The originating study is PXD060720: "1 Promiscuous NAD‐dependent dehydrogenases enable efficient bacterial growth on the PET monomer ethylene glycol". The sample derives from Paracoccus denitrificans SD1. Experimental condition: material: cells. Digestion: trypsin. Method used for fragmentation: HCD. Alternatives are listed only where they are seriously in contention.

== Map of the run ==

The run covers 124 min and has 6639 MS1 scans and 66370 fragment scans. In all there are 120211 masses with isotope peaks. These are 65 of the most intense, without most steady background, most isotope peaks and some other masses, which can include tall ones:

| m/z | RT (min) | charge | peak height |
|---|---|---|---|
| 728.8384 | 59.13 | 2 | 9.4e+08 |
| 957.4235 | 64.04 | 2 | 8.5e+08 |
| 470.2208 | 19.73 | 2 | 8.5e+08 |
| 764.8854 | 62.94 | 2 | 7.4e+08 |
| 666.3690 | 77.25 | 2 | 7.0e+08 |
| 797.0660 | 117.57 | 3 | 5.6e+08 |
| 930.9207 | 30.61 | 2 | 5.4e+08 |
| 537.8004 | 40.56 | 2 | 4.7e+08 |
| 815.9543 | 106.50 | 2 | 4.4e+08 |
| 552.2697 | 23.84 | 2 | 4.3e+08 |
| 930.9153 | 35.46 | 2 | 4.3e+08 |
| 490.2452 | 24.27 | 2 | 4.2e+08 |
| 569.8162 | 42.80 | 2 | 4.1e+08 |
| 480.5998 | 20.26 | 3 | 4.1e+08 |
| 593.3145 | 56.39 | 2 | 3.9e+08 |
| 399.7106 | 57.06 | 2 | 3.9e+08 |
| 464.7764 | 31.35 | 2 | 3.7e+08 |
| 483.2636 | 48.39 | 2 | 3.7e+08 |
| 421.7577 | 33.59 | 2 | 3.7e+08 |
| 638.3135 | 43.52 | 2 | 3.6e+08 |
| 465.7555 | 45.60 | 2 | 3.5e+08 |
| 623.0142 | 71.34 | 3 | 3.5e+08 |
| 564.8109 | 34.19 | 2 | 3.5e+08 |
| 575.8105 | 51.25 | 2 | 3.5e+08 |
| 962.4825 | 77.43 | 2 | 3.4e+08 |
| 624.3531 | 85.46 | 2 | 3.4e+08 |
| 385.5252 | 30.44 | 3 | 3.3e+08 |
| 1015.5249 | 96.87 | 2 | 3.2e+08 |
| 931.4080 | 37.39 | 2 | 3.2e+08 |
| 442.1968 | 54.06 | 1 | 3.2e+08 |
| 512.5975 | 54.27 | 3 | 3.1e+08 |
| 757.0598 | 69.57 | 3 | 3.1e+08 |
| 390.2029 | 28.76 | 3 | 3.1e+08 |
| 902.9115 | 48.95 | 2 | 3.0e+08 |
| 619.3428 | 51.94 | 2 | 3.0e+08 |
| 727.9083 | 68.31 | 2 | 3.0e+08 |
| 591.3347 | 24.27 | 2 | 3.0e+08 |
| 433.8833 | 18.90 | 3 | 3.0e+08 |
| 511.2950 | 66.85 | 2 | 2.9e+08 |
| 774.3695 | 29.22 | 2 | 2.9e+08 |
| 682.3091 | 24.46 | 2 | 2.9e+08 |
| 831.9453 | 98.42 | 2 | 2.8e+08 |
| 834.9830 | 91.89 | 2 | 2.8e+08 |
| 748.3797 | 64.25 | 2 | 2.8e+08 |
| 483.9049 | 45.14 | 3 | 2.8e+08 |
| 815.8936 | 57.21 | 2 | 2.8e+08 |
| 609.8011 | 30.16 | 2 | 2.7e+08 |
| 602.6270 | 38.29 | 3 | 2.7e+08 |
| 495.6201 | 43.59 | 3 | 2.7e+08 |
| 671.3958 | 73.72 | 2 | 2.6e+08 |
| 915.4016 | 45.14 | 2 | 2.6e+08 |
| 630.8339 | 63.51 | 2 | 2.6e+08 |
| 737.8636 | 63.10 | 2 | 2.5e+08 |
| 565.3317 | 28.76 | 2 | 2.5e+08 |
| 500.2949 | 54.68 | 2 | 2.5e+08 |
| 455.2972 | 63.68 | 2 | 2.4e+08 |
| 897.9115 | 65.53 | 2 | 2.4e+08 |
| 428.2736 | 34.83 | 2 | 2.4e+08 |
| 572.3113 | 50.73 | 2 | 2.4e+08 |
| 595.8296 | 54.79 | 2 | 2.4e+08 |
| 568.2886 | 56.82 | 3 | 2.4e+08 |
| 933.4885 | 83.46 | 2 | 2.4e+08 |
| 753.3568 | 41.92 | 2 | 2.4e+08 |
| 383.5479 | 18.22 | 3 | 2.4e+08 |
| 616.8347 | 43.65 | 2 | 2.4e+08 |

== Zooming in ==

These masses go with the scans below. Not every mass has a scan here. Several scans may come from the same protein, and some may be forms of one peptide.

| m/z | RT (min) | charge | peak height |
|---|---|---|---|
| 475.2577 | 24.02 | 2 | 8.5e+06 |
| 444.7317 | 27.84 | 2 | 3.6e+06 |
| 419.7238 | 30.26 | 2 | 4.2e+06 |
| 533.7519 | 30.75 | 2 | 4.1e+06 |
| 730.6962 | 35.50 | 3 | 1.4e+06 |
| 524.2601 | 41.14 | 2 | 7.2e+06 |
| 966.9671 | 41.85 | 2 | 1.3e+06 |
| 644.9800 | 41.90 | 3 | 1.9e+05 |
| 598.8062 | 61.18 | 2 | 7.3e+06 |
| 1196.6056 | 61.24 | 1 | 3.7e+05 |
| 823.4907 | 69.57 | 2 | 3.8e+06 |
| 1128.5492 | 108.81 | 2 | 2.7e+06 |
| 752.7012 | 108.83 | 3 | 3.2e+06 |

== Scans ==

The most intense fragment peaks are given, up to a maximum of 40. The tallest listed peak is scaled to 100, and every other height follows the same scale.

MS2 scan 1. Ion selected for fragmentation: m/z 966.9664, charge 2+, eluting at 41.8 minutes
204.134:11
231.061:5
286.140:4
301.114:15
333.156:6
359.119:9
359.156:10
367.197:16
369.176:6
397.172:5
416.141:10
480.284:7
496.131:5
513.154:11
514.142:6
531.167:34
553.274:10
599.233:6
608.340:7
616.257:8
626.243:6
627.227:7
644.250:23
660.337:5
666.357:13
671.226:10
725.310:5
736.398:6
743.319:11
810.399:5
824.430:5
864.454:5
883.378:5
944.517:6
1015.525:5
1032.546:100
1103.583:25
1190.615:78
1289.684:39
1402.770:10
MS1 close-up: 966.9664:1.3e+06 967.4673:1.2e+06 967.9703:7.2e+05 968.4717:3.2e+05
Fragment matches: y2 at 204.134 | b2 at 231.061 | int(GDI) at 286.140 | int(DQG) at 301.114 | b3 at 359.119 | y3 at 367.197 | b4 at 416.141 | y4 at 480.284 | b5-18 at 513.154 | b5-17 at 514.142 | b5 at 531.167 | int(PAQQQ) at 553.274 | y5 at 608.340 | a6 at 616.257 | b6-18 at 626.243 | b6-17 at 627.227 | b6 at 644.250 | int(PAQQQI) at 666.357 | b7-18 at 725.310 | y6 at 736.398 | b7 at 743.319 | y7 at 864.454 | b9-18 at 883.378 | y9-17 at 1015.525 | y9 at 1032.546 | y10 at 1103.583 | y11 at 1190.615 | y12 at 1289.684 | y13 at 1402.770
What it could be: {"DDQGDIVSAPAQQQIYGK": "very strong, 99%"}

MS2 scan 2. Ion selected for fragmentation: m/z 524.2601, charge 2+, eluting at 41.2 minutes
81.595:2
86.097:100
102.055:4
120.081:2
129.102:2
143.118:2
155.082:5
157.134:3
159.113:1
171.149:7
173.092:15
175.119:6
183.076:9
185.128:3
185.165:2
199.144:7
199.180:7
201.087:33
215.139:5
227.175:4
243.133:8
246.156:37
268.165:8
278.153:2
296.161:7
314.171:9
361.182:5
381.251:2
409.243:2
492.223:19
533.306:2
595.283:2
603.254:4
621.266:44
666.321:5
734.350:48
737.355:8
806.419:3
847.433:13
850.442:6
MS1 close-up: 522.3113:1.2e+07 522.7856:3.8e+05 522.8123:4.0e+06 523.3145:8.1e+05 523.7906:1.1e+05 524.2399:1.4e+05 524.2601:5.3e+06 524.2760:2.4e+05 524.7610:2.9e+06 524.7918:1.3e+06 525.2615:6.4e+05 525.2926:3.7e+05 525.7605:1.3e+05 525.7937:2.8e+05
Fragment matches: immonium L/I at 86.097 | a1 at 102.055 | int(AI-28) at 157.134 | a2 at 173.092 | y1 at 175.119 | b2-18 at 183.076 | int(AI) at 185.128 | int(IL-28) at 199.180 | b2 at 201.087 | int(LE-28) at 215.139 | int(IL) at 227.175 | int(LE) at 243.133 | y2 at 246.156 | b3-18 at 296.161 | b3 at 314.171 | y3 at 361.182 | b4-18 at 409.243 | y4 at 492.223 | y5-18 at 603.254 | y5 at 621.266 | y6 at 734.350 | y7 at 847.433
What it could be: {"EAILEMDAR": "very strong, 99%"}
Apparently also in the isolation window: VVIAAGDTFR [z=2] - b2 at 199.144 | y5 at 595.283 | y6 at 666.321 | y7 at 737.355 | y8 at 850.442

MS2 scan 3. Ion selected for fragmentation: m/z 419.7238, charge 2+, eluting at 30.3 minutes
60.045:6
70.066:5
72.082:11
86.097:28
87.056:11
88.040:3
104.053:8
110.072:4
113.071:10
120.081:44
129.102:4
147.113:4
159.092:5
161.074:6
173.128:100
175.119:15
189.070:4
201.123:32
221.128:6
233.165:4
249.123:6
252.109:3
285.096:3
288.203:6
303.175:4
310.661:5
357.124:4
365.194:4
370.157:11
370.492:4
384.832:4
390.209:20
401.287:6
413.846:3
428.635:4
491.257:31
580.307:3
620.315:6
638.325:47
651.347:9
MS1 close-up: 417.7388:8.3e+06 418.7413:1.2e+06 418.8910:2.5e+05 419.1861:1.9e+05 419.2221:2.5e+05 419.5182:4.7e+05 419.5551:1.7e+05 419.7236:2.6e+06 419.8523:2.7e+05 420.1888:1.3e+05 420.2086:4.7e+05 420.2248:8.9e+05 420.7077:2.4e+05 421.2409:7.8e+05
Fragment matches: a1 at 60.045 | immonium L/I at 86.097 | immonium F at 120.081 | a2 at 173.128 | y1 at 175.119 | b2 at 201.123 | int(FT-28) at 221.128 | int(FT) at 249.123 | y3 at 303.175 | y6-18^2 at 310.661 | y4 at 390.209 | y5 at 491.257 | y6-18 at 620.315 | y6 at 638.325
What it could be: {"SLFTSAGR": "very strong, 99%"}

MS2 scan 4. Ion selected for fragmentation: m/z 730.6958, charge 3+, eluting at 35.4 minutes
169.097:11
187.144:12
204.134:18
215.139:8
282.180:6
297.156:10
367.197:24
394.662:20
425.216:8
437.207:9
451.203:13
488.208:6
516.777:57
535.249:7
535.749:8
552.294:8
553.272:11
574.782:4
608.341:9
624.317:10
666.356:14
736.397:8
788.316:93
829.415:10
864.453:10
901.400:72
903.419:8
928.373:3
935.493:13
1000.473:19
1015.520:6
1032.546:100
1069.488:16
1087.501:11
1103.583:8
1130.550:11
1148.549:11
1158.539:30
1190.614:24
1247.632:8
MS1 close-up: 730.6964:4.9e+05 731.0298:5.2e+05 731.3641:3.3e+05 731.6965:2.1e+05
Against scan 1, this peptide measures about 257.15 Da heavier. The peaks in common include that scan's y2, y3, y5, y6, y7, y9, y10 and y11. Moved by the same mass: that scan's b2 to 488.208 (b4 here), b5 to 788.316 (b7 here), b6 to 901.400 (b8 here), b7 to 1000.473 (b9 here).
Fragment matches: int(AP) at 169.097 | y2 at 204.134 | int(PAQ) at 297.156 | y3 at 367.197 | b7^2 at 394.662 | int(PAQQ) at 425.216 | b8^2 at 451.203 | b4 at 488.208 | y9^2 at 516.777 | b10-18^2 at 535.249 | b10-18^2+i at 535.749 | y10^2 at 552.294 | int(PAQQQ) at 553.272 | y5 at 608.341 | int(PAQQQI) at 666.356 | y6 at 736.397 | b7 at 788.316 | y7 at 864.453 | b8 at 901.400 | y8 at 935.493 | b9 at 1000.473 | y9-17 at 1015.520 | y9 at 1032.546 | b10-18 at 1069.488 | b10 at 1087.501 | y10 at 1103.583 | b11 at 1158.539 | y11 at 1190.614
What it could be: {"TRDDQGDIVSAPAQQQIYGK": "very strong, 99%"}

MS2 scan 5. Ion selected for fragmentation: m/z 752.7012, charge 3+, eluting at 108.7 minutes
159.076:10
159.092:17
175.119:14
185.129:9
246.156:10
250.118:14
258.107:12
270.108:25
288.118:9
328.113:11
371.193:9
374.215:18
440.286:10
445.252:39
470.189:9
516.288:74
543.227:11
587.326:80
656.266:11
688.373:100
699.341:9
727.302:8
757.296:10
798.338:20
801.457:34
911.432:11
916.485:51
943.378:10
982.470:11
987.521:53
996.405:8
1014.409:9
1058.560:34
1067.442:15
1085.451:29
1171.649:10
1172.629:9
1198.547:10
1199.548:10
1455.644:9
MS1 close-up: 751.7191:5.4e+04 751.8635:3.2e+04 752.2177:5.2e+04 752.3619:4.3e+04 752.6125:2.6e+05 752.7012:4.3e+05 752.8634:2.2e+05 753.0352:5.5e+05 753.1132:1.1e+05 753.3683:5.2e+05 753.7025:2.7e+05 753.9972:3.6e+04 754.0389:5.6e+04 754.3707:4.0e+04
Fragment matches: b2 at 159.076 | immonium W at 159.092 | y1 at 175.119 | int(AL) at 185.129 | y2 at 246.156 | int(DAA) at 258.107 | b3-18 at 270.108 | b3 at 288.118 | int(PDD) at 328.113 | int(LAAD) at 371.193 | y3 at 374.215 | y4 at 445.252 | int(PDDAA) at 470.189 | y5 at 516.288 | y6 at 587.326 | int(PDDAAW) at 656.266 | y7 at 688.373 | b8 at 757.296 | y8 at 801.457 | y9 at 916.485 | b9 at 943.378 | y10 at 987.521 | b10-18 at 996.405 | b10 at 1014.409 | y11 at 1058.560 | b11-18 at 1067.442 | b11 at 1085.451 | y12 at 1171.649 | b12 at 1198.547 | b12+i at 1199.548 | b15 at 1455.644
What it could be: {"GTEPDDAAWAALAADLTAAAQAR": "very strong, 99%"}

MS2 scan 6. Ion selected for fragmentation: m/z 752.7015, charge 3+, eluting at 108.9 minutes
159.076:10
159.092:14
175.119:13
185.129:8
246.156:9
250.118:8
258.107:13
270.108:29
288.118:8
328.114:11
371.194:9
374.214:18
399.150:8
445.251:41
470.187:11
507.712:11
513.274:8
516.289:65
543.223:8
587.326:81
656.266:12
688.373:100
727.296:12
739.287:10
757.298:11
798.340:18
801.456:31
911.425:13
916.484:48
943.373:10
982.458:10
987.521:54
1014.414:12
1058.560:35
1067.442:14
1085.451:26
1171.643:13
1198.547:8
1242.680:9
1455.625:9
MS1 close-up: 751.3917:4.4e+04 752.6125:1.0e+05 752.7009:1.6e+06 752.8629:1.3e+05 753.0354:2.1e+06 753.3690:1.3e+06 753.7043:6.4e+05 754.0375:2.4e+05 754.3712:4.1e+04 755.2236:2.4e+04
The same precursor as scan 5 and at about the same time. The peaks in common include scan 5's y5, y6, y7, y8, y9, y10, y11 and y12.
Fragment matches: b2 at 159.076 | immonium W at 159.092 | y1 at 175.119 | int(AL) at 185.129 | y2 at 246.156 | int(DAA) at 258.107 | b3-18 at 270.108 | b3 at 288.118 | int(PDD) at 328.114 | int(LAAD) at 371.194 | y3 at 374.214 | int(PDDA) at 399.150 | y4 at 445.251 | int(PDDAA) at 470.187 | y5 at 516.289 | y6 at 587.326 | int(PDDAAW) at 656.266 | y7 at 688.373 | b8-18 at 739.287 | b8 at 757.298 | y8 at 801.456 | y9 at 916.484 | b9 at 943.373 | y10 at 987.521 | b10 at 1014.414 | y11 at 1058.560 | b11-18 at 1067.442 | b11 at 1085.451 | y12 at 1171.643 | y13 at 1242.680 | b15 at 1455.625
What it could be: {"GTEPDDAAWAALAADLTAAAQAR": "very strong, 99%"}

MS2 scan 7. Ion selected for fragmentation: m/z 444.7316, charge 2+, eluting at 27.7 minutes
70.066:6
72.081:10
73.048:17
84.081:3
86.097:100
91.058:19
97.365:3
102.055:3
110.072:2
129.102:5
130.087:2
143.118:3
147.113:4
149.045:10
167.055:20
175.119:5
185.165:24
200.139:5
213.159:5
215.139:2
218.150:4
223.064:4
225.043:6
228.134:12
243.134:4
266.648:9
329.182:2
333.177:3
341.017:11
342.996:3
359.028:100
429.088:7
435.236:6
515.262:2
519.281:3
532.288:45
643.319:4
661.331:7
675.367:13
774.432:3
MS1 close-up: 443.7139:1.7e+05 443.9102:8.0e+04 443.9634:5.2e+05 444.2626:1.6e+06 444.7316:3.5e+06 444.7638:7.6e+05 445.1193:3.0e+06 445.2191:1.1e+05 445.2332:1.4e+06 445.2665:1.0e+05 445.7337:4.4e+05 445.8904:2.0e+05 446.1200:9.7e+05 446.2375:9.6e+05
Fragment matches: immonium P at 70.066 | immonium L/I at 86.097 | immonium E at 102.055 | y1 at 175.119 | a3 at 200.139 | int(IE-28) at 215.139 | b3 at 228.134 | int(IE) at 243.134 | y4^2 at 266.648 | y3 at 435.236 | y4-17 at 515.262 | y4 at 532.288 | y5-18 at 643.319 | y5 at 661.331
What it could be: {"GGIEPPYR": "very strong, 99%"}
Apparently also in the isolation window: IVGVSVDAK [z=2] - y1 at 147.113 | b2 at 213.159 | y2 at 218.150 | y3 at 333.177 | y5 at 519.281 | y7 at 675.367 | y8 at 774.432

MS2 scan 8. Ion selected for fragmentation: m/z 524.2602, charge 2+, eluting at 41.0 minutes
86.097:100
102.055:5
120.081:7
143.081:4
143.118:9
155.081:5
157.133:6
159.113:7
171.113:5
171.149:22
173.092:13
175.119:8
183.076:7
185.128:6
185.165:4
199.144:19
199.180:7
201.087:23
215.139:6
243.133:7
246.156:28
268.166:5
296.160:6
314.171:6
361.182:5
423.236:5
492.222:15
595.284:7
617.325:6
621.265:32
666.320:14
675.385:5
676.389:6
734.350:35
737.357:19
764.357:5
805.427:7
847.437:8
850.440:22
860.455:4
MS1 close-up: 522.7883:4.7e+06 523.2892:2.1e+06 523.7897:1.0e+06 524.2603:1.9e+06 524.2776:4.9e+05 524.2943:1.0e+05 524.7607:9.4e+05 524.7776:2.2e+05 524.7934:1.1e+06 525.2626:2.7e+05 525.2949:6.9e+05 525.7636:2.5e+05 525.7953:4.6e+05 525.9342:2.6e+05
The same precursor as scan 2 and at about the same time. Shared peaks include scan 2's b3, y1, y2, y3, y4, y5, y6 and y7.
Fragment matches: immonium L/I at 86.097 | a1 at 102.055 | int(AI-28) at 157.133 | a2 at 173.092 | y1 at 175.119 | b2-18 at 183.076 | int(AI) at 185.128 | b2 at 201.087 | int(LE-28) at 215.139 | int(LE) at 243.133 | y2 at 246.156 | b3-18 at 296.160 | b3 at 314.171 | y3 at 361.182 | y4 at 492.222 | y5 at 621.265 | y6 at 734.350 | y7 at 847.437
What it could be: {"EAILEMDAR": "very strong, 99%"}
Apparently also in the isolation window: VVIAAGDTFR [z=2] - b2 at 199.144 | y3 at 423.236 | y5 at 595.284 | y6 at 666.320 | y7 at 737.357 | y8 at 850.440

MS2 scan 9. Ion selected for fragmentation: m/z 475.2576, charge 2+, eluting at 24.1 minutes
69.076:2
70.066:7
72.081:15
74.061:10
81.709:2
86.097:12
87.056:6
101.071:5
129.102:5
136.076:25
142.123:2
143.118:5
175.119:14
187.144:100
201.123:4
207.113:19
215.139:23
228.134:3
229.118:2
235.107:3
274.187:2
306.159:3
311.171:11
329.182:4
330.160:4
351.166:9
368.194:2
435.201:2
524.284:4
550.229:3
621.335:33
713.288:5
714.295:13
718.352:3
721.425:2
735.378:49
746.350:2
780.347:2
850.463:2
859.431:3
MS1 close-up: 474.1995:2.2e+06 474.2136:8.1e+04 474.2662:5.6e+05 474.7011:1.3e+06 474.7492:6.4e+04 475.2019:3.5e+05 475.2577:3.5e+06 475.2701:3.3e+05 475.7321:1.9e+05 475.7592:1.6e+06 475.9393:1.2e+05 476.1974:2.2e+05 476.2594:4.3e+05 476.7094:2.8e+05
Fragment matches: immonium P at 70.066 | immonium V at 72.081 | a1 at 74.061 | immonium L/I at 86.097 | immonium N at 87.056 | immonium Y at 136.076 | y1 at 175.119 | a2 at 187.144 | b2 at 215.139 | int(IN) at 228.134 | y2 at 274.187 | y5^2 at 311.171 | b3 at 329.182 | y6^2 at 368.194 | y4 at 524.284 | y5 at 621.335 | y6-17 at 718.352 | y6 at 735.378
What it could be: {"TINPSYVR": "very strong, 99%"}

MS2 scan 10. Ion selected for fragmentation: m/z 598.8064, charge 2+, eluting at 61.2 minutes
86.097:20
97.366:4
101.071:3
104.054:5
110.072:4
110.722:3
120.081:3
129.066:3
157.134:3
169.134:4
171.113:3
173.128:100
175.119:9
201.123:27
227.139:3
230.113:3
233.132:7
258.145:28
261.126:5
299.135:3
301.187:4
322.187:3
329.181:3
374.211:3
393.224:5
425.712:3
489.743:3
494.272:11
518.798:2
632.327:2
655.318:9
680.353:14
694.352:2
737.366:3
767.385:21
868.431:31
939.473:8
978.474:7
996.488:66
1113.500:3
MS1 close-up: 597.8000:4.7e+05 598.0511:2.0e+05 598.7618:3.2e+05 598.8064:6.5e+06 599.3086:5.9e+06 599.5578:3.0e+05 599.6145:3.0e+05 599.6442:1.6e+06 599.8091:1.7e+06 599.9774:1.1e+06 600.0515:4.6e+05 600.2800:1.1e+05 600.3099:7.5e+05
Fragment matches: immonium L/I at 86.097 | int(GA-28) at 101.071 | immonium F at 120.081 | int(GA) at 129.066 | int(LG) at 171.113 | a2 at 173.128 | y1 at 175.119 | b2 at 201.123 | int(GAT) at 230.113 | b3 at 258.145 | a4 at 301.187 | y2 at 322.187 | b4 at 329.181 | y3 at 393.224 | y7-18^2 at 425.712 | y9-18^2 at 489.743 | y4 at 494.272 | y5 at 680.353 | y6 at 767.385 | y7 at 868.431 | y8 at 939.473 | y9-18 at 978.474 | y9 at 996.488
What it could be: {"SLGATSWTAFR": "very strong, 99%"}

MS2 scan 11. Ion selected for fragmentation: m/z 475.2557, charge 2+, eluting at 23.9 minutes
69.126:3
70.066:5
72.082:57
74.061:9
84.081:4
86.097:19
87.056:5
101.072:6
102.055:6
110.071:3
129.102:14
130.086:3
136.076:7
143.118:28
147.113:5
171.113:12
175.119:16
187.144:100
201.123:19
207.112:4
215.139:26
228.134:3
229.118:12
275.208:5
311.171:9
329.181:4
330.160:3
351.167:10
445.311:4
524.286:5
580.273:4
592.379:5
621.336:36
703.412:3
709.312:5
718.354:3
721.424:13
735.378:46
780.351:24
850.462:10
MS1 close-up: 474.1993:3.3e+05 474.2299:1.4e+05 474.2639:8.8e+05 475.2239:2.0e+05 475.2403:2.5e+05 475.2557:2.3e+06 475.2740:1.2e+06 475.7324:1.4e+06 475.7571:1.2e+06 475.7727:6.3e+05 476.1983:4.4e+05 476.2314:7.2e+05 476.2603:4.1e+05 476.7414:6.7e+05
The same precursor as scan 9 and at about the same time. Shared peaks include scan 9's b2, b3, y1, y4, y5, y5^2 and y6.
Fragment matches: immonium P at 70.066 | immonium V at 72.082 | a1 at 74.061 | immonium L/I at 86.097 | immonium N at 87.056 | immonium Y at 136.076 | y1 at 175.119 | a2 at 187.144 | b2 at 215.139 | int(IN) at 228.134 | y5^2 at 311.171 | b3 at 329.181 | y4 at 524.286 | y5 at 621.336 | y6-17 at 718.354 | y6 at 735.378
What it could be: {"TINPSYVR": "strong, 90%"}
Apparently also in the isolation window: VEEFGLKK [z=2] - y1 at 147.113 | b2 at 229.118 | y2 at 275.208 | y4 at 445.311 | y5 at 592.379 | y6 at 721.424 | y7 at 850.462

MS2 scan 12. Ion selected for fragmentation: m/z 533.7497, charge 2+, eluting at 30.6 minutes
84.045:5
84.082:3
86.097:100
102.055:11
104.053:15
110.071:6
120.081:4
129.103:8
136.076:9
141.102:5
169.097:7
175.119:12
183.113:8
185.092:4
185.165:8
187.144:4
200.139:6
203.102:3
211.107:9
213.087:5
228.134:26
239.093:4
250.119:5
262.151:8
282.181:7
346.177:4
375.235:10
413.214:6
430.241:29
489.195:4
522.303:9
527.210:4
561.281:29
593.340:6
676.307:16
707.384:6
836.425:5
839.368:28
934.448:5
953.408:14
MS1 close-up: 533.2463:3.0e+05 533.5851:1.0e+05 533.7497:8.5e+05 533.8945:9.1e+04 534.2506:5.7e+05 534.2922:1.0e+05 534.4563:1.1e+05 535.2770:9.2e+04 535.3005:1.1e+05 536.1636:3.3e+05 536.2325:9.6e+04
Fragment matches: immonium L/I at 86.097 | immonium M at 104.053 | immonium Y at 136.076 | y1 at 175.119 | a2 at 200.139 | b2-17 at 211.107 | b2 at 228.134 | y4-17 at 413.214 | y4 at 430.241 | b4-17 at 489.195 | y5 at 561.281 | y6 at 676.307 | y7 at 839.368 | y8 at 953.408
What it could be: {"INYDMPGTR": "strong, 90%"}

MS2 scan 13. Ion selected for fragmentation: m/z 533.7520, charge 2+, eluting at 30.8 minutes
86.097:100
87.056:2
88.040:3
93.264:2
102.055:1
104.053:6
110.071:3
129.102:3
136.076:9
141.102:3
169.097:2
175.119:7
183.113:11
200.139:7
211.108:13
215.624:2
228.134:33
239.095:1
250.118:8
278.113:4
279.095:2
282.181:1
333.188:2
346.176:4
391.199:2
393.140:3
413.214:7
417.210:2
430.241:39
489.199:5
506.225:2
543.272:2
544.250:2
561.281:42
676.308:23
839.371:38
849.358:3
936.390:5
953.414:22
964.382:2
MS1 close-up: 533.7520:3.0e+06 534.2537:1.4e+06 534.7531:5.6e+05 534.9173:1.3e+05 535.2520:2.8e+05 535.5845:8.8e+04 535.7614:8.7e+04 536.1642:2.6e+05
The same precursor as scan 12 and at about the same time. The peaks in common include that scan's b2, y1, y4, y5, y6, y7 and y8.
Fragment matches: immonium L/I at 86.097 | immonium N at 87.056 | immonium D at 88.040 | immonium M at 104.053 | immonium Y at 136.076 | y1 at 175.119 | a2 at 200.139 | b2-17 at 211.108 | y4^2 at 215.624 | b2 at 228.134 | int(NY-28) at 250.118 | int(NY) at 278.113 | int(YD) at 279.095 | y3 at 333.188 | b3 at 391.199 | int(NYD) at 393.140 | y4-17 at 413.214 | y4 at 430.241 | b4-17 at 489.199 | b4 at 506.225 | y5-18 at 543.272 | y5-17 at 544.250 | y5 at 561.281 | y6 at 676.308 | y7 at 839.371 | y8-17 at 936.390 | y8 at 953.414
What it could be: {"INYDMPGTR": "very strong, 99%"}

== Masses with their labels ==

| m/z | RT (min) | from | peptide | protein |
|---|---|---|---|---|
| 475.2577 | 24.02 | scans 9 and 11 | TINPSYVR | Binding-protein-dependent transport systems inner membrane component (A1B3Z8) |
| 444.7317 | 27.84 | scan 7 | GGIEPPYR | Binding-protein-dependent transport systems inner membrane component (A1B3Z8) |
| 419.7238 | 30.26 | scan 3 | SLFTSAGR | Binding-protein-dependent transport systems inner membrane component (A1B3Z8) |
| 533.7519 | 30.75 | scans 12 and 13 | INYDMPGTR | Binding-protein-dependent transport systems inner membrane component (A1B3Z8) |
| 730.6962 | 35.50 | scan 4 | TRDDQGDIVSAPAQQQIYGK | Binding-protein-dependent transport systems inner membrane component (A1B3Z8) |
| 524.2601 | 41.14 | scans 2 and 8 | EAILEMDAR | Binding-protein-dependent transport systems inner membrane component (A1B3Z8) |
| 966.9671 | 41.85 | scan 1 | DDQGDIVSAPAQQQIYGK | Binding-protein-dependent transport systems inner membrane component (A1B3Z8) |
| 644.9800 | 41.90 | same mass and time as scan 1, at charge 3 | DDQGDIVSAPAQQQIYGK | Binding-protein-dependent transport systems inner membrane component (A1B3Z8) |
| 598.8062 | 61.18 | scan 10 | SLGATSWTAFR | Binding-protein-dependent transport systems inner membrane component (A1B3Z8) |
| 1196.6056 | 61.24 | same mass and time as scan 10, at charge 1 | SLGATSWTAFR | Binding-protein-dependent transport systems inner membrane component (A1B3Z8) |
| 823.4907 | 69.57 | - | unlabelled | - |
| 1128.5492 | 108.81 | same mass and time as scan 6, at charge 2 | GTEPDDAAWAALAADLTAAAQAR | Binding-protein-dependent transport systems inner membrane component (A1B3Z8) |
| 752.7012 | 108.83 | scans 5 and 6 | GTEPDDAAWAALAADLTAAAQAR | Binding-protein-dependent transport systems inner membrane component (A1B3Z8) |

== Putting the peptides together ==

- Scans 1, 2, 3, 4, 5, 6, 7, 8, 9, 10, 11, 12 and 13: 9 peptides of Binding-protein-dependent transport systems inner membrane component (Pden_2150, A1B3Z8). These scans cover residues 96-118, 127-143, 147-163, 192-211, 325-332 and 336-346 of its 433 residues.